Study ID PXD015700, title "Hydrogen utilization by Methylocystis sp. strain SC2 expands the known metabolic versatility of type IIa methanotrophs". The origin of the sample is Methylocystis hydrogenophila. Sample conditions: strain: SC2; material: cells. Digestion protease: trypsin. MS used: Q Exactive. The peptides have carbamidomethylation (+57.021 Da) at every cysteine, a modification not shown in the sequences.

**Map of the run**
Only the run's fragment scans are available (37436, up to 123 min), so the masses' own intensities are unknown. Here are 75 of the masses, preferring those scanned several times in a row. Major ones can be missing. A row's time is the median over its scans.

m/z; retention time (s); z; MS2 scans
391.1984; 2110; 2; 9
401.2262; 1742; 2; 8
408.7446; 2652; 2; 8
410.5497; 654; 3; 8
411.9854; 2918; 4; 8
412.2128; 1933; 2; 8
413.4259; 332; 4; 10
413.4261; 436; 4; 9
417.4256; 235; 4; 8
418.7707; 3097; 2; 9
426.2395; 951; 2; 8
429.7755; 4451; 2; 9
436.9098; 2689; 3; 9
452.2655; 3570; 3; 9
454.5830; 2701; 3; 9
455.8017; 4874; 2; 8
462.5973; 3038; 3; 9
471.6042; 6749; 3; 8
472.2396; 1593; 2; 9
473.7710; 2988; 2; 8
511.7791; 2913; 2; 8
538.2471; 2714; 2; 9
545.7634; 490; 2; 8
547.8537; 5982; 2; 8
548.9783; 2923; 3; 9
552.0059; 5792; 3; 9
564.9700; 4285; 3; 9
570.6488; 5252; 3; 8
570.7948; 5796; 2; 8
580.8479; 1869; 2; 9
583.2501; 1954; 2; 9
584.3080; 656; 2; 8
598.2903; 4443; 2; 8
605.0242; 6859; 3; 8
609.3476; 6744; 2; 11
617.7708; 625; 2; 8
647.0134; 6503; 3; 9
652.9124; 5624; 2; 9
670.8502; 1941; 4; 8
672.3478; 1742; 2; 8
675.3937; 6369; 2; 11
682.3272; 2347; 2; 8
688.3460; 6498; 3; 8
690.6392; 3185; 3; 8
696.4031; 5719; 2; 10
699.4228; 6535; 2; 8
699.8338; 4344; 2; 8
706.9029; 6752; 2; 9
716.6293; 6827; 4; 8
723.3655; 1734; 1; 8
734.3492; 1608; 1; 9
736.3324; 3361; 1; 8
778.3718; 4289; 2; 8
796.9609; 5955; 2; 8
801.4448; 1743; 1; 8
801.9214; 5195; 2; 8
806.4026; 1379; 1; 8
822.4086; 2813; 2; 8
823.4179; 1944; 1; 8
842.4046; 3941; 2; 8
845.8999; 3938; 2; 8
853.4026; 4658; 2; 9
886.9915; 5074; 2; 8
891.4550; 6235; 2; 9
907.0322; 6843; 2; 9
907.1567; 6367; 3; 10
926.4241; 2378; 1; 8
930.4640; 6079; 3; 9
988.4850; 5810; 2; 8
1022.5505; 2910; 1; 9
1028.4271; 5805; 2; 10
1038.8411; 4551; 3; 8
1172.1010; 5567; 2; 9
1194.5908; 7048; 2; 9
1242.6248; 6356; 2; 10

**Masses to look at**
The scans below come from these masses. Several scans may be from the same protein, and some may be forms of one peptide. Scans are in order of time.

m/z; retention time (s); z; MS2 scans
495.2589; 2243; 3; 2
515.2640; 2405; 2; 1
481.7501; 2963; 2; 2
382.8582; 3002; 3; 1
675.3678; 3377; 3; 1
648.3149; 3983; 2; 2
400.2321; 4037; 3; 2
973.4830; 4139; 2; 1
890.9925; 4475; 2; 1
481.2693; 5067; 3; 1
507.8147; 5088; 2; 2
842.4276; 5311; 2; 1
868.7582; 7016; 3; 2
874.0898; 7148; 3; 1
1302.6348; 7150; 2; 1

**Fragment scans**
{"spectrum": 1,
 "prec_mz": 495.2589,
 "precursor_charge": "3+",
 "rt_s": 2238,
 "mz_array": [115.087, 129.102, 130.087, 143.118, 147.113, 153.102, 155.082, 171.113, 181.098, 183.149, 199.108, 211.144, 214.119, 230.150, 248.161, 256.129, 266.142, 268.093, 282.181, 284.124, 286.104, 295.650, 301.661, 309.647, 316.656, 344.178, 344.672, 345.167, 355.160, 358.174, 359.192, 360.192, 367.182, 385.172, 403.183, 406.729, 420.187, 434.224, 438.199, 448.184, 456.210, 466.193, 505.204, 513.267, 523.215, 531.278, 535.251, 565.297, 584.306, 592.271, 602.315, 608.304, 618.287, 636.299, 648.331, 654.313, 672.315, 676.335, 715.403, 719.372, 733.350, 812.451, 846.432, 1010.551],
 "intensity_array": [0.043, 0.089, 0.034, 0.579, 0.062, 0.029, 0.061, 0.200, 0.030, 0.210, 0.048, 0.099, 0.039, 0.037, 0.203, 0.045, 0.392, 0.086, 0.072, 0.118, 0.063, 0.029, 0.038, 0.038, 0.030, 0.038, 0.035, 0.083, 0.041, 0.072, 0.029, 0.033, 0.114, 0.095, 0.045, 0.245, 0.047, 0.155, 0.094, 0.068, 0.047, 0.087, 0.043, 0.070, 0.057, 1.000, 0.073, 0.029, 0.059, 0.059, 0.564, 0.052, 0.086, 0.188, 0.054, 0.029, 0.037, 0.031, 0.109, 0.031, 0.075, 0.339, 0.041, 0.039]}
Best candidate: GLSTDPTPIAPGETK
How sure: 99%
Fragment ions: 531.278: y5; 143.118: a2; 602.315: y6; 266.142: y5++; 812.451: y8; 406.729: y8++; 183.149: internal PI-CO; 248.161: y2; 171.113: b2; 434.224: y4; 284.124: internal PGE; 715.403: y7; 211.144: internal PI; 385.172: internal PGET; 129.102: y1-H2O; 282.181: internal PIA; 513.267: y5-H2O; 147.113: y1; 155.082: internal PG; 584.306: y6-H2O; 648.331: y13-H2O++; 199.108: internal PT; 456.210: b5-H2O; 355.160: internal APGE; 1010.551: y10; 301.661: y6++; 230.150: a3; 672.315: b7; 130.087: y1-NH3; 181.098: internal PT-H2O; 654.313: b7-H2O; 153.102: b2-H2O; 565.297: internal PIAPGE; 359.192: b4

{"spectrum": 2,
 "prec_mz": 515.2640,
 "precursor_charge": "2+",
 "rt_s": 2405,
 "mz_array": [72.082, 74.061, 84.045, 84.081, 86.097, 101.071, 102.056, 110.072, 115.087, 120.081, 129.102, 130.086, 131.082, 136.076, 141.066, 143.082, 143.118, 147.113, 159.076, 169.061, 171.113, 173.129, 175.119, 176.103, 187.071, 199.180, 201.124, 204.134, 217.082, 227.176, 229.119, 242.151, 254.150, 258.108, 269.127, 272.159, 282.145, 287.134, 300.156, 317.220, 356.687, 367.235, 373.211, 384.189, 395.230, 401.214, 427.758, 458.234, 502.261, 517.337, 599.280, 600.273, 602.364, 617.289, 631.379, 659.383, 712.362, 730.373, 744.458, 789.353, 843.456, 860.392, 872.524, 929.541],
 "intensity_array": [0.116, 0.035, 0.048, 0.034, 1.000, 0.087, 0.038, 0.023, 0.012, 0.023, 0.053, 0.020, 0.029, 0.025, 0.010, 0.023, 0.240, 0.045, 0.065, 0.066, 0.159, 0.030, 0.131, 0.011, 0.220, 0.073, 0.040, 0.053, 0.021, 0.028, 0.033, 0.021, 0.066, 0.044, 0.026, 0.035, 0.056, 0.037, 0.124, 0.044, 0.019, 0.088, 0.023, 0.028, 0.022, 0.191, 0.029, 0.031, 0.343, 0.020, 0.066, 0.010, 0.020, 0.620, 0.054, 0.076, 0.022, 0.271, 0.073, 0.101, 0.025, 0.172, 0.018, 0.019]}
Best candidate: EGLIDTPER
How sure: 99%
Fragment ions: 86.097: L/I immonium; 617.289: y5; 502.261: y4; 730.373: y6; 143.118: internal GL-CO; 187.071: b2; 401.214: y3; 171.113: internal GL; 175.119: y1; 300.156: b3; 199.180: internal LI-CO; 599.280: y5-H2O; 169.061: b2-H2O; 159.076: a2; 282.145: b3-H2O; 84.045: E-H2O immonium; 201.124: internal ID-CO; 102.056: a1; 287.134: y2-NH3; 272.159: a3; 74.061: T immonium; 229.119: internal ID; 384.189: y3-NH3; 227.176: internal LI; 843.456: y7; 712.362: y6-H2O; 395.230: b4-H2O; 217.082: internal DT; 356.687: y6-H2O++
Another precursor seems to contribute: TGQINTVLGK (2+, m/z 515.80): 147.113: y1; 204.134: y2; 317.220: y3; 517.337: y5; 631.379: y6; 744.458: y7; 872.524: y8; 929.541: y9

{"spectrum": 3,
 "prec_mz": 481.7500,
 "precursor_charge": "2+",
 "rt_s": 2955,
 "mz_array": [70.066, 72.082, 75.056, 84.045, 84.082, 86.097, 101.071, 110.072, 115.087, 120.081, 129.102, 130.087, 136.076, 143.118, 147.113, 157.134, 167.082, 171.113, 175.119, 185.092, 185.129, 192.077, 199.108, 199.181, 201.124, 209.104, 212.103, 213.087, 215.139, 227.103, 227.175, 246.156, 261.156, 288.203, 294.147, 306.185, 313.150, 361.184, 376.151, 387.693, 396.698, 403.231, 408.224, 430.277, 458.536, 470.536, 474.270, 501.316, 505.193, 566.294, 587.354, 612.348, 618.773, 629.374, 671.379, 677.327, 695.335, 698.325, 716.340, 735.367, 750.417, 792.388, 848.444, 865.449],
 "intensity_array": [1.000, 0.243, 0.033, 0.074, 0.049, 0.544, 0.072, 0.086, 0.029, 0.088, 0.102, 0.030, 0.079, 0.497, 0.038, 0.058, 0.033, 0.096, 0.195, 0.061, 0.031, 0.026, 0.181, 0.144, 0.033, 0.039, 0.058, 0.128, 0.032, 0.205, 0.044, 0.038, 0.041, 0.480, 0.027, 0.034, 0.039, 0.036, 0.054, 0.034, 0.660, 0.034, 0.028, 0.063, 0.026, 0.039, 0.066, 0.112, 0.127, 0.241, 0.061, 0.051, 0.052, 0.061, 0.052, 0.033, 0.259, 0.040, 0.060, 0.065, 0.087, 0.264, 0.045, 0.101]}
Best candidate: PDYLLADR
How sure: 85%
Close rivals: other (15%)
Fragment ions: 70.066: P immonium; 86.097: L/I immonium; 175.119: y1; 213.087: b2; 865.449: y7; 750.417: y6; 136.076: Y immonium; 474.270: y4; 587.354: y5; 185.092: a2; 376.151: b3; 361.184: y3

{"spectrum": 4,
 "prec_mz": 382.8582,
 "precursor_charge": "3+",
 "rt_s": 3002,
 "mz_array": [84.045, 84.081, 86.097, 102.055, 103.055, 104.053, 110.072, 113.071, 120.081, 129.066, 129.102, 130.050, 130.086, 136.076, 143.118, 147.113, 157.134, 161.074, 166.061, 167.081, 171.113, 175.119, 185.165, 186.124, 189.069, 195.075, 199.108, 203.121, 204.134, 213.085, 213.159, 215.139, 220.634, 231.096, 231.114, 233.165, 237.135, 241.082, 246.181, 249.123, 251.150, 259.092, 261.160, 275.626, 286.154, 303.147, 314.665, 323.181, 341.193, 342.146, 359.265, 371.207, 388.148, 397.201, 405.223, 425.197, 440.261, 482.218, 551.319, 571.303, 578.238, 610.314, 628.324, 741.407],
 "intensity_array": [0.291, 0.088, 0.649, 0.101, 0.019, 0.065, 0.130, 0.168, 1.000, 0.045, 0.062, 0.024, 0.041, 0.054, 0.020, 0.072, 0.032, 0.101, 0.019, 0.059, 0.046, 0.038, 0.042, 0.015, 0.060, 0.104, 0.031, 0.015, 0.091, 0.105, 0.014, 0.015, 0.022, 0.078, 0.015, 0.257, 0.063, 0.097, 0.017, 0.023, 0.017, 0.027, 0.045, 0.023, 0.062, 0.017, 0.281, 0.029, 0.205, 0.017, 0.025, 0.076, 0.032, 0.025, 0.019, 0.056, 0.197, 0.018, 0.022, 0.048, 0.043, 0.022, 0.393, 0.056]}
Best candidate: EEFLGMVHGK
How sure: 99%
Fragment ions: 120.081: F immonium; 86.097: L/I immonium; 628.324: y6; 84.045: E-H2O immonium; 314.665: y6++; 233.165: internal FL-CO; 341.193: y3; 440.261: y4; 110.072: H immonium; 102.055: a1; 161.074: internal GM-CO; 241.082: b2-H2O; 204.134: y2; 84.081: K-NH3 immonium; 231.096: a2; 371.207: y7++; 147.113: y1; 104.053: M immonium; 237.135: internal VH; 129.102: y1-H2O; 286.154: y5++; 189.069: internal GM; 425.197: internal GMVH; 741.407: y7; 571.303: y5; 171.113: internal LG; 261.160: internal FL; 130.086: y1-NH3; 388.148: b3-H2O; 323.181: y3-H2O; 259.092: b2; 220.634: y4++; 143.118: internal LG-CO; 186.124: y2-H2O; 203.121: internal MV-CO; 231.114: internal MV

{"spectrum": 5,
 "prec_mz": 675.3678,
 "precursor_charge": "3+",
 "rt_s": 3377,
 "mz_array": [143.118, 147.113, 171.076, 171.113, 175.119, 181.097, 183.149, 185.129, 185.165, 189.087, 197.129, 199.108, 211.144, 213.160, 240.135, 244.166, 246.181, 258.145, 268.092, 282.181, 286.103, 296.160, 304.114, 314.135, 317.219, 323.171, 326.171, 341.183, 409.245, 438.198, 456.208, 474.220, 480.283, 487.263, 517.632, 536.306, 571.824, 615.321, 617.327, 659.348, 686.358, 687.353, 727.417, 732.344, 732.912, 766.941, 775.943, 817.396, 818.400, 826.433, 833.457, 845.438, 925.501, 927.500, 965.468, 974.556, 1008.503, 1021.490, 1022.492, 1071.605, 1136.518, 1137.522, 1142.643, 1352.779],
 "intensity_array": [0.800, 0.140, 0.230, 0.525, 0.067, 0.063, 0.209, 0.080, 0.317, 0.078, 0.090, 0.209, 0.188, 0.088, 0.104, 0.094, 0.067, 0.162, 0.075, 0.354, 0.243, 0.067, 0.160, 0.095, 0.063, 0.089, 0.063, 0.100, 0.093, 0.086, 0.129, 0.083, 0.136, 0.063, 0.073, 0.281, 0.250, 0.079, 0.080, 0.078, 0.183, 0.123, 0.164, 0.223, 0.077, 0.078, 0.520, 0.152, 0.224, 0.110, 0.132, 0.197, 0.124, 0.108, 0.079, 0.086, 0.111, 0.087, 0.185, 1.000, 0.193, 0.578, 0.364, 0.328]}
Relative to scan 1, this peptide measures about 540.33 Da heavier. Recurring here: that scan's b2 and y1. Moved by the same mass, divided by the ion's charge: scan 1's y4 to 974.556 (y9 here), y5 to 1071.605 (y10 here), y5++ to 536.306 (y10++ here), y6 to 1142.643 (y11 here), y6++ to 571.824 (y11++ here).
Best candidate: GLSTDPTPIAPGETKEIAVK
How sure: 99%
Fragment ions: 1071.605: y10; 143.118: a2; 171.113: b2; 775.943: y15++; 1142.643: y11; 282.181: internal PIA; 1352.779: y13; 536.306: y10++; 571.824: y11++; 286.103: internal STD-H2O; 171.076: internal ST-H2O; 199.108: internal PT; 183.149: internal PI-CO; 845.438: b17-H2O++; 211.144: internal PI; 727.417: y14++; 258.145: b3; 304.114: internal STD; 147.113: y1; 480.283: internal PTPIA; 833.457: y16++; 456.208: b5-H2O; 927.500: y18++; 240.135: b3-H2O; 341.183: b4-H2O; 314.135: internal TDP; 409.245: internal PTPI; 974.556: y9; 474.220: b5; 185.129: internal IA; 766.941: y15-H2O++; 189.087: internal ST; 246.181: y2; 296.160: internal PTP; 181.097: internal PT-H2O; 317.219: y3

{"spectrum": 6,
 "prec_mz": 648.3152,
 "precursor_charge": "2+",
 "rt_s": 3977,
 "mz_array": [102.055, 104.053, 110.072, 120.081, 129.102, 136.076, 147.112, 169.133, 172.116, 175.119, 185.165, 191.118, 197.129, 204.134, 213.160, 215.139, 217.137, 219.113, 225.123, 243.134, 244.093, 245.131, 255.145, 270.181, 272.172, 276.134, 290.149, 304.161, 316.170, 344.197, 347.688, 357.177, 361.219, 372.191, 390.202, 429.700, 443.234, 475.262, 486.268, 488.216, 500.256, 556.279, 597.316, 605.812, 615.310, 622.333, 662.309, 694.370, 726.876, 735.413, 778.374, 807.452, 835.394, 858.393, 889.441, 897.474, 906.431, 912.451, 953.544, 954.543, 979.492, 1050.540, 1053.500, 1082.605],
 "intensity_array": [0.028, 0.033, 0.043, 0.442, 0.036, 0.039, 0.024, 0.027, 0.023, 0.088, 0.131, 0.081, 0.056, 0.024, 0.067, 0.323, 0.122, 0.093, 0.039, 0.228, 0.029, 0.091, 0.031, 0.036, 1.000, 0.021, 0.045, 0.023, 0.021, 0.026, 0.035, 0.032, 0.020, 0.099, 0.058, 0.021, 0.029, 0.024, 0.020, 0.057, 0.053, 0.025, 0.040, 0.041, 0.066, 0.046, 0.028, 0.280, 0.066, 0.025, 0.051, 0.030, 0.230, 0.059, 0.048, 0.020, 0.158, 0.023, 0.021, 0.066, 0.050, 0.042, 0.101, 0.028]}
Best candidate: ELFAGYEVDPR
How sure: 99%
Fragment ions: 272.172: y2; 120.081: F immonium; 215.139: a2; 835.394: y7; 243.134: b2; 906.431: y8; 1053.500: y9; 372.191: b3-H2O; 219.113: internal FA; 175.119: y1; 191.118: internal FA-CO; 615.310: y5; 390.202: b3; 778.374: y6; 136.076: Y immonium; 225.123: b2-H2O; 255.145: y2-NH3; 443.234: b4-H2O; 102.055: a1; 276.134: internal FAG; 486.268: y4

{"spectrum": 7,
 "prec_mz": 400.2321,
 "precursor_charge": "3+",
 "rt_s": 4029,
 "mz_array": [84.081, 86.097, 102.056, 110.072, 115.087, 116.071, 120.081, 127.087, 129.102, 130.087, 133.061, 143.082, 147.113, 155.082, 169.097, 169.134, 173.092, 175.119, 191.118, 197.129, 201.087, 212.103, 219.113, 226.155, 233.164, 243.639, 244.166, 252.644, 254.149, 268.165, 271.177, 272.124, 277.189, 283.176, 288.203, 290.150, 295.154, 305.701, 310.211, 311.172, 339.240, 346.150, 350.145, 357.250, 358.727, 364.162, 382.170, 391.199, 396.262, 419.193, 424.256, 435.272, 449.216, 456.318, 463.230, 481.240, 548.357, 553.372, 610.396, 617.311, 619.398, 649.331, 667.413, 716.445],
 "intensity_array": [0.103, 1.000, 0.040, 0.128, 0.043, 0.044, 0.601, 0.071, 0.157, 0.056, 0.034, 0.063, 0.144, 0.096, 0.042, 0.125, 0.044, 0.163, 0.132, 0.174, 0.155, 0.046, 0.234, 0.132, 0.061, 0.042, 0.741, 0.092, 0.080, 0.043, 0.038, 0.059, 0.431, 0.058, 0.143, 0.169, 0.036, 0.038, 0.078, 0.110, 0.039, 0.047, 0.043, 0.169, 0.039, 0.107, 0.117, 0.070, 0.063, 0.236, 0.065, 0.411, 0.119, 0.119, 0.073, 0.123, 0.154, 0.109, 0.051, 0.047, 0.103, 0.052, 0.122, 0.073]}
Best candidate: FAAEIGGPVIPK
How sure: 99%
Fragment ions: 86.097: L/I immonium; 244.166: y2; 120.081: F immonium; 277.189: y5++; 419.193: b4; 219.113: b2; 197.129: internal PV; 290.150: b3; 357.250: y3; 129.102: y1-H2O; 201.087: internal AE; 147.113: y1; 226.155: y2-H2O; 191.118: a2; 169.134: internal PV-CO; 667.413: y7; 456.318: y4; 311.172: internal GGPV; 553.372: y5; 84.081: K-NH3 immonium; 155.082: internal GP; 254.149: internal GPV; 310.211: internal PVI; 127.087: internal GP-CO; 391.199: a4; 143.082: internal AA; 272.124: internal AAE; 130.087: y1-NH3; 610.396: y6; 212.103: internal GGP; 173.092: internal AE-CO; 115.087: internal AA-CO; 102.056: E immonium; 339.240: y3-H2O; 305.701: y6++

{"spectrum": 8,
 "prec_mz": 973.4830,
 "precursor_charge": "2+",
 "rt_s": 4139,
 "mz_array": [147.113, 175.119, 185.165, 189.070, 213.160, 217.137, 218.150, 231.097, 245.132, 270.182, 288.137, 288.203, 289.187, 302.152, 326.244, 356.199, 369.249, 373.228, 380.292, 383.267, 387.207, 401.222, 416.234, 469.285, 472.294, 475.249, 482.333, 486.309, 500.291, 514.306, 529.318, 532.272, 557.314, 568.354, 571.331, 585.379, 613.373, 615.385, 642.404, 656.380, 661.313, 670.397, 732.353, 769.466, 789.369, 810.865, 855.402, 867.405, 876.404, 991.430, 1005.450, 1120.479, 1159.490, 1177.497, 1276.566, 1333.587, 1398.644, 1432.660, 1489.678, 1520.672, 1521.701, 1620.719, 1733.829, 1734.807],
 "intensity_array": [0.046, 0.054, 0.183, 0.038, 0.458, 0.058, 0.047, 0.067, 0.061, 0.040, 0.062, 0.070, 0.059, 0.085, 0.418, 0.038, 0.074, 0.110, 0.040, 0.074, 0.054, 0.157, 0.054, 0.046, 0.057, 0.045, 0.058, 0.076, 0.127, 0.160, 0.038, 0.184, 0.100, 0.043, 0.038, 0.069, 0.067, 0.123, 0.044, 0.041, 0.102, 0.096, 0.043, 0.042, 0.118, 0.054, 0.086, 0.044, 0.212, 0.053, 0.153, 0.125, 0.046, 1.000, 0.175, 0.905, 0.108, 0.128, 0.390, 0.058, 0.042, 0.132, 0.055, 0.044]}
Best candidate: none found

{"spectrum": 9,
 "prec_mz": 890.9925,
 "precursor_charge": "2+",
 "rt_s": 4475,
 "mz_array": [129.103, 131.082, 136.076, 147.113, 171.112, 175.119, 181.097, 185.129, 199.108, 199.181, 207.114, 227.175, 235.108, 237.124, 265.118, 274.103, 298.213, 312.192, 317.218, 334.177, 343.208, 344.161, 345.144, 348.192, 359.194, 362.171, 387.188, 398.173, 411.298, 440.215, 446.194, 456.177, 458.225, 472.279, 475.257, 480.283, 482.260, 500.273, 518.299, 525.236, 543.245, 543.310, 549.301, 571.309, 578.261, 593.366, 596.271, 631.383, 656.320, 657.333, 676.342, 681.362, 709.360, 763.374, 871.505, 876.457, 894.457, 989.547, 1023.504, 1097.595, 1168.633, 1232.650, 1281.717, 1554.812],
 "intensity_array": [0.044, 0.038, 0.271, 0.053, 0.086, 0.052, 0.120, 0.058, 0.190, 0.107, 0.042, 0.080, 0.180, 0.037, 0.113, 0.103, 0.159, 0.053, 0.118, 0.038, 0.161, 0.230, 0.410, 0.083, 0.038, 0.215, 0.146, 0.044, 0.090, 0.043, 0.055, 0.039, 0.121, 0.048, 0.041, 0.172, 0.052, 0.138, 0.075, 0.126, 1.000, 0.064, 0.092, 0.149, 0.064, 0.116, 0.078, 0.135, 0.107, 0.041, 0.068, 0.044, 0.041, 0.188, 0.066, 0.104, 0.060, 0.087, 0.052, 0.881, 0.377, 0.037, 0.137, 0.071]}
Best candidate: LISGEIAPESGAISIPAR
How sure: 90%
Fragment ions: 1097.595: y11; 345.144: internal ESGA; 1168.633: y12; 343.208: y3; 387.188: internal ISGE; 500.273: b5; 1281.717: y13; 199.181: a2; 274.103: internal SGE; 549.301: y11++; 227.175: b2; 1554.812: y16; 871.505: y9; 175.119: y1; 482.260: b5-H2O; 472.279: a5

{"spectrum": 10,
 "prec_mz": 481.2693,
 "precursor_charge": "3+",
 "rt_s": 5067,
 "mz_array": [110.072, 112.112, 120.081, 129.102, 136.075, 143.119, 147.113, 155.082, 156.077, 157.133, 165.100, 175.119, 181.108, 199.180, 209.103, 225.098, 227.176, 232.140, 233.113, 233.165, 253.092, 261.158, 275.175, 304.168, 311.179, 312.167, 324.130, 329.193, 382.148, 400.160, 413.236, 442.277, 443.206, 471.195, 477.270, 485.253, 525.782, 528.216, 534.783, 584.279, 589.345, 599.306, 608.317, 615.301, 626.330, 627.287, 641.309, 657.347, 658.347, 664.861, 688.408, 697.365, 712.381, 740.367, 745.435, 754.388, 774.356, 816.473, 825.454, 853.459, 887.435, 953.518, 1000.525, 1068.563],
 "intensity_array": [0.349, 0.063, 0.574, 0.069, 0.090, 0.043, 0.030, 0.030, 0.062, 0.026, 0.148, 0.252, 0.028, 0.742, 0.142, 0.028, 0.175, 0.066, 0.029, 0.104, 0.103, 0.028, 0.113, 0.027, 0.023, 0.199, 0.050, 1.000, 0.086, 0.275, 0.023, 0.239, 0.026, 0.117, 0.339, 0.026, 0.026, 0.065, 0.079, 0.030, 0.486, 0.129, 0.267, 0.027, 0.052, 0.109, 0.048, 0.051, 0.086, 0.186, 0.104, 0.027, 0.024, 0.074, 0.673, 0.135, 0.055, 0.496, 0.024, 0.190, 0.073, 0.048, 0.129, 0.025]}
Best candidate: LLFDHAGVFLPGR
How sure: 99%
Fragment ions: 329.193: y3; 199.180: a2; 745.435: y7; 120.081: F immonium; 816.473: y8; 589.345: y5; 110.072: H immonium; 477.270: y9++; 400.160: internal FDH; 608.317: y11++; 175.119: y1; 442.277: y4; 312.167: y3-NH3; 853.459: b8; 664.861: y12++; 227.176: b2; 165.100: y3++; 209.103: internal HA; 754.388: b7; 1000.525: b9; 599.306: y11-H2O++; 471.195: internal FDHA; 688.408: y6; 233.165: internal LF-CO; 253.092: internal DH; 534.783: y10++; 232.140: y2; 626.330: b5; 324.130: internal DHA; 155.082: internal PG; 261.158: internal LF; 181.108: internal HA-CO; 225.098: internal DH-CO; 697.365: b6; 525.782: y10-H2O++; 1068.563: y10

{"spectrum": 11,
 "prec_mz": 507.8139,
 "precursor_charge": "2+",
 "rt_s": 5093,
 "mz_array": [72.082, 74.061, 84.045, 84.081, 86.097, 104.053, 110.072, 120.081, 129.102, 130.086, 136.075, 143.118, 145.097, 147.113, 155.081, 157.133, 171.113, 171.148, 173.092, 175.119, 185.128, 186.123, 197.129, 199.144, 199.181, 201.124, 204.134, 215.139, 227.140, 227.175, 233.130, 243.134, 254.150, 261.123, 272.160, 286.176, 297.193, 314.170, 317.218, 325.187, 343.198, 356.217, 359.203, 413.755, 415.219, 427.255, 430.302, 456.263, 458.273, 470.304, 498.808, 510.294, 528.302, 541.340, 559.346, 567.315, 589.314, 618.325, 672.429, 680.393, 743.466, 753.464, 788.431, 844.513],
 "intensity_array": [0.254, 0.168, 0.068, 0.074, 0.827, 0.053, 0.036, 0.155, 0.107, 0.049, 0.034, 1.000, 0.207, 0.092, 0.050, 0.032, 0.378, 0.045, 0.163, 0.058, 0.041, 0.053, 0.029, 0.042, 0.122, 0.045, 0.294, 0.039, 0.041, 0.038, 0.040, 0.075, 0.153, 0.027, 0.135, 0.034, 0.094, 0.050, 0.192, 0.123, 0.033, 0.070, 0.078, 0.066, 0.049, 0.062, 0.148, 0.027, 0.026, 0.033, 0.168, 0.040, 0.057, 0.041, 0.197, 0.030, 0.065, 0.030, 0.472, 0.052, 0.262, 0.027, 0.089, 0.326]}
Best candidate: GLTALELLGK
How sure: 99%
Fragment ions: 143.118: a2; 86.097: L/I immonium; 672.429: y6; 171.113: b2; 844.513: y8; 204.134: y2; 743.466: y7; 145.097: internal TA-CO; 559.346: y5; 317.218: y3; 74.061: T immonium; 498.808: p-H2O++; 173.092: internal TA; 254.150: b3-H2O; 430.302: y4; 272.160: b3; 325.187: b4-H2O; 199.181: internal LL-CO; 129.102: y1-H2O; 147.113: y1; 243.134: internal LE; 84.081: K-NH3 immonium; 356.217: internal LEL; 84.045: E-H2O immonium; 413.755: y8-H2O++; 427.255: internal ALEL; 186.123: y2-H2O; 680.393: b7-H2O; 155.081: internal TA-H2O; 314.170: internal ALE; 130.086: y1-NH3; 415.219: internal TALE; 541.340: y5-H2O; 185.128: internal AL; 215.139: internal LT; 227.175: internal LL; 286.176: internal LTA; 343.198: b4; 157.133: internal AL-CO; 567.315: b6-H2O; 197.129: internal LT-H2O

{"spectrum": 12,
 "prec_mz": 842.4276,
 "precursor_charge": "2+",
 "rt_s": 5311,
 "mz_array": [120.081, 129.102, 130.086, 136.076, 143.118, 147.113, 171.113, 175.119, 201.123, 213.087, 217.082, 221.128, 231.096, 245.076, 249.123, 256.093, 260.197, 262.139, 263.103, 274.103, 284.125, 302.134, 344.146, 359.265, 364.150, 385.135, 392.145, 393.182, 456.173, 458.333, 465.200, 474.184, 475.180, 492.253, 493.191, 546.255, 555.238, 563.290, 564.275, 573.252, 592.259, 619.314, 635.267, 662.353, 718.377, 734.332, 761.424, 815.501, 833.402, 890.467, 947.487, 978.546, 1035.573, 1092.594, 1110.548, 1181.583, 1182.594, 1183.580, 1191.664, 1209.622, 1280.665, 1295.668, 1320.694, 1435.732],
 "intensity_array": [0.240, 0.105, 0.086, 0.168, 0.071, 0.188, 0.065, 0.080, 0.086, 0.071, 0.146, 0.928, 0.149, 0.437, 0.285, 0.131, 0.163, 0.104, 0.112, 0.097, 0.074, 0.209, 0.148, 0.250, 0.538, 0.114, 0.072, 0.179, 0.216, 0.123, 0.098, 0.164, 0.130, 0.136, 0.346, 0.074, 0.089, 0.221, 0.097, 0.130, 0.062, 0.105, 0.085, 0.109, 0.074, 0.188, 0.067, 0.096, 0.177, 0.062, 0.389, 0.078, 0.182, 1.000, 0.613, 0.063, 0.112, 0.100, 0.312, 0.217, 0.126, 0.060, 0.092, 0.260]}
Best candidate: TFDEVGGYDELVVLK
How sure: 99%
Fragment ions: 1092.594: y10; 221.128: a2; 364.150: b3; 245.076: internal DE; 493.191: b4; 1191.664: y11; 249.123: b2; 1435.732: y13; 359.265: y3; 120.081: F immonium; 147.113: y1; 1035.573: y9; 136.076: Y immonium; 260.197: y2; 344.146: internal DEV; 217.082: internal DE-CO; 475.180: b4-H2O; 458.333: y4; 263.103: internal FD; 129.102: y1-H2O; 465.200: a4; 1320.694: y12; 130.086: y1-NH3; 978.546: y8; 718.377: y13++; 392.145: internal FDE; 592.259: b5

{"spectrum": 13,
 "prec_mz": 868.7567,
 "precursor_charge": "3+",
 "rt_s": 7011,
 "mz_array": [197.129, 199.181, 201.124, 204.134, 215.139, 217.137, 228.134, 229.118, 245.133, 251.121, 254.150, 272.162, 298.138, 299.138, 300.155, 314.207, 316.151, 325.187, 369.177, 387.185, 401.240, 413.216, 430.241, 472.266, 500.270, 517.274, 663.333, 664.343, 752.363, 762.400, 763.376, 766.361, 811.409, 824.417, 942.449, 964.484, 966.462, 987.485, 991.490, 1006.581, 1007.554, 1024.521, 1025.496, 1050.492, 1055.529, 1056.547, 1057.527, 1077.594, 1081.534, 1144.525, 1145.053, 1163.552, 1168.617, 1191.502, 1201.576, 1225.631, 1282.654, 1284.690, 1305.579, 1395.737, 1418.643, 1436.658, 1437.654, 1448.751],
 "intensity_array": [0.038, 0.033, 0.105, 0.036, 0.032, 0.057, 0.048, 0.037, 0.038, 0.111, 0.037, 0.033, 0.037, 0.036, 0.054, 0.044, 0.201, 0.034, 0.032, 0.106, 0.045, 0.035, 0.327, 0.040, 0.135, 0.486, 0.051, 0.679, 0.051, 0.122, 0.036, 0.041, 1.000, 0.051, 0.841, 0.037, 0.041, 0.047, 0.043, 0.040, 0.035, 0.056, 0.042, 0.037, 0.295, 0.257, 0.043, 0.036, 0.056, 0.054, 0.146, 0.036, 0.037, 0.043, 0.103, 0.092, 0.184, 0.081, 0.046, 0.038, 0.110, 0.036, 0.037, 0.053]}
Best candidate: LSDLAYDTDSQIGGLLMFFSPTGR
How sure: 95%
Fragment ions: 811.409: y7; 942.449: y8; 664.343: y6; 517.274: y5; 430.241: y4; 1055.529: y9; 316.151: b3; 1282.654: y12; 1145.053: y21++; 500.270: b5; 762.400: y14++; 1418.643: b14-H2O; 387.185: internal SDLA; 201.124: b2; 1225.631: y11; 217.137: internal LM-CO; 300.155: internal DLA; 663.333: b6; 228.134: internal IGG; 1305.579: b12-NH3; 1191.502: b11-H2O; 1395.737: y13; 245.133: internal LM; 1168.617: y10; 298.138: b3-H2O; 229.118: internal DL; 1437.654: b14 isotope; 1436.658: b14; 413.216: y4-NH3

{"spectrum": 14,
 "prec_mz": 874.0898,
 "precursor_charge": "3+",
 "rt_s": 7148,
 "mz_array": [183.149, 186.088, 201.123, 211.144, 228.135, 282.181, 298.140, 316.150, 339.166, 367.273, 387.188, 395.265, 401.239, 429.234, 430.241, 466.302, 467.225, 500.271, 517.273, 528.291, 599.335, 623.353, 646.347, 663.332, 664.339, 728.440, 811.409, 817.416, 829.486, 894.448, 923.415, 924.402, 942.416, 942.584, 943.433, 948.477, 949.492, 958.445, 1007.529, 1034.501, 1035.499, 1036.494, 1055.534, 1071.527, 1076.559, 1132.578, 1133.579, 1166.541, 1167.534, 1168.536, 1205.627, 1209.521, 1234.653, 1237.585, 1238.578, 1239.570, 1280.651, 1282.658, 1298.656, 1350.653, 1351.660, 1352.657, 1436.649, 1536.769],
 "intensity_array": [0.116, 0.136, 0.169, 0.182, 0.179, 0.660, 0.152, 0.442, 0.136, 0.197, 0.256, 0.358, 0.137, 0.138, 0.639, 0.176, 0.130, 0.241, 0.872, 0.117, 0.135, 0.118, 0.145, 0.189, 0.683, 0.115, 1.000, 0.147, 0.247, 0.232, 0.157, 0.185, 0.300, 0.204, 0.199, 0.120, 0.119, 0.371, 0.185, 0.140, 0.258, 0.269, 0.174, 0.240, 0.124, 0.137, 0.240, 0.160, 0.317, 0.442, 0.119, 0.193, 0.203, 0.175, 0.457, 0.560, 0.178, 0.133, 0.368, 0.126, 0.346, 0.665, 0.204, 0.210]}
Compared with scan 13, the neutral mass is about 16.00 Da heavier. Shared peaks include that scan's b3, b5, b6, b14, y4, y5, y6 and y7. Moved by the same mass: scan 13's y8 to 958.445, y9 to 1071.527, y12 to 1298.656.
Best candidate: LSDLAYDTDSQIGGLLM(+15.99)FFSPTGR
How sure: 99%
Fragment ions: 811.409: y7; 517.273: y5; 664.339: y6; 430.241: y4; 316.150: b3; 958.445: y8; 1298.656: y12; 387.188: internal SDLA; 500.271: b5; 1071.527: y9; 894.448: y8-CH4SO; 1436.649: b14; 1234.653: y12-CH4SO; 1209.521: b11; 663.332: b6; 1007.529: y9-CH4SO; 228.135: internal IGG; 1280.651: y12-H2O; 201.123: b2; 298.140: b3-H2O; 429.234: b4; 401.239: a4

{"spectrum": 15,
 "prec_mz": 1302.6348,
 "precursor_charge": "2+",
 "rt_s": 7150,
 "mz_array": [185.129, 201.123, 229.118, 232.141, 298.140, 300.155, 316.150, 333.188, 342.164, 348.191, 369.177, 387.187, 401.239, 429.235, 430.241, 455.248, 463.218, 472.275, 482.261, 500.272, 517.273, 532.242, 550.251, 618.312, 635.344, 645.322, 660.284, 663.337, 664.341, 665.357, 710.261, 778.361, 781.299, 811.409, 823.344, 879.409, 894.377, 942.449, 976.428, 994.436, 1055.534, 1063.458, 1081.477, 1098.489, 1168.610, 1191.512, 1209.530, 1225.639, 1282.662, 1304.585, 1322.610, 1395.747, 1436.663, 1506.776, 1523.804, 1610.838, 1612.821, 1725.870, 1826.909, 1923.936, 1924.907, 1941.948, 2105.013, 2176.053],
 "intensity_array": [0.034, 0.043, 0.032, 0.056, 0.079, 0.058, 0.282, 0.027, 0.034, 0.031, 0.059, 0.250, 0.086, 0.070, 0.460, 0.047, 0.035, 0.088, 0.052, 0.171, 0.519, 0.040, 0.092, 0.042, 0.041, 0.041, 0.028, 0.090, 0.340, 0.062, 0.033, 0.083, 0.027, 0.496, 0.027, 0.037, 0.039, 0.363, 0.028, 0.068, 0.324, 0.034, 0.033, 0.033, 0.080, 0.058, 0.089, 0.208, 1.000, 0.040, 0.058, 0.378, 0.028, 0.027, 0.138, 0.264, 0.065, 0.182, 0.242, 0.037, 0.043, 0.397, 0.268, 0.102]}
Same neutral mass as scan 13, in a different charge state, but 2 min later. Recurring here: that scan's y6, y7, y8, y9, y10, y11, y12 and y13.
Best candidate: LSDLAYDTDSQIGGLLMFFSPTGR
How sure: 99%
Fragment ions: 1282.662: y12; 517.273: y5; 811.409: y7; 430.241: y4; 1941.948: y18; 1395.747: y13; 942.449: y8; 664.341: y6; 1055.534: y9; 316.150: b3; 2105.013: y19; 1610.838: y15; 387.187: internal SDLA; 1826.909: y17; 1225.639: y11; 1725.870: y16; 500.272: b5; 1523.804: y14; 2176.053: y20; 663.337: b6; 1209.530: b11; 472.275: a5; 401.239: a4; 778.361: b7; 1168.610: y10; 298.140: b3-H2O; 429.235: b4; 994.436: b9; 1322.610: b12; 300.155: internal DLA; 1191.512: b11-H2O; 232.141: y2; 482.261: b5-H2O; 201.123: b2; 1924.907: y18-NH3; 635.344: a6; 645.322: b6-H2O; 879.409: b8; 463.218: internal DLAY; 185.129: internal LA; 1063.458: b10-H2O; 1081.477: b10; 229.118: internal DL; 348.191: internal LAY; 1436.663: b14; 976.428: b9-H2O; 333.188: y3; 1506.776: y14-NH3

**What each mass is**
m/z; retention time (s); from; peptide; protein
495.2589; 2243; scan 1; GLSTDPTPIAPGETK; Methane monooxygenase/ammonia monooxygenase subunit B (A0ABX6EKH0)
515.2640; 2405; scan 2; EGLIDTPER; folE
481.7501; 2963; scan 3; PDYLLADR; Methane monooxygenase/ammonia monooxygenase subunit B (A0ABX6EKH0)
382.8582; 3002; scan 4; EEFLGMVHGK; folE
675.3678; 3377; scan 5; GLSTDPTPIAPGETKEIAVK; Methane monooxygenase/ammonia monooxygenase subunit B (A0ABX6EKH0)
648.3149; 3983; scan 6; ELFAGYEVDPR; folE
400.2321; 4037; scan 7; FAAEIGGPVIPK; Methane monooxygenase/ammonia monooxygenase subunit B (A0ABX6EKH0)
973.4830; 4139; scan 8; unassigned; -
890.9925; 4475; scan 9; LISGEIAPESGAISIPAR; ABC-F family ATP-binding cassette domain-containing protein (A0ABX6EH03)
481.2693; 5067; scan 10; LLFDHAGVFLPGR; ABC-F family ATP-binding cassette domain-containing protein (A0ABX6EH03)
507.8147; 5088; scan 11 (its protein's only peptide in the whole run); GLTALELLGK; C-type cytochrome (A0ABX6EJ69) (rests on one peptide)
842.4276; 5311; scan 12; TFDEVGGYDELVVLK; folE
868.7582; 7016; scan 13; LSDLAYDTDSQIGGLLMFFSPTGR; Methane monooxygenase/ammonia monooxygenase subunit B (A0ABX6EKH0)
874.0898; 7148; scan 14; LSDLAYDTDSQIGGLLM(+15.99)FFSPTGR; Methane monooxygenase/ammonia monooxygenase subunit B (A0ABX6EKH0)
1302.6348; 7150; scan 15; LSDLAYDTDSQIGGLLMFFSPTGR; Methane monooxygenase/ammonia monooxygenase subunit B (A0ABX6EKH0)

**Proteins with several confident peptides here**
- Scans 1, 3, 5, 7, 13, 14 and 15: 5 peptides of Methane monooxygenase/ammonia monooxygenase subunit B (F7D13_05015, A0ABX6EKH0, Methylocystis rosea). These scans cover residues 339-366, 377-400 and 402-413 of its 420 residues.
- Scans 2, 4, 6 and 12: 4 peptides of GTP cyclohydrolase 1 (folE, A0ABX6EK81, Methylocystis rosea). These scans cover residues 27-35, 42-52, 58-72 and 181-190 of its 190 residues.
- Scans 9 and 10: 2 peptides of ABC-F family ATP-binding cassette domain-containing protein (F7D13_03410, A0ABX6EH03, Methylocystis rosea). These scans cover residues 15-27 and 46-63 of its 619 residues.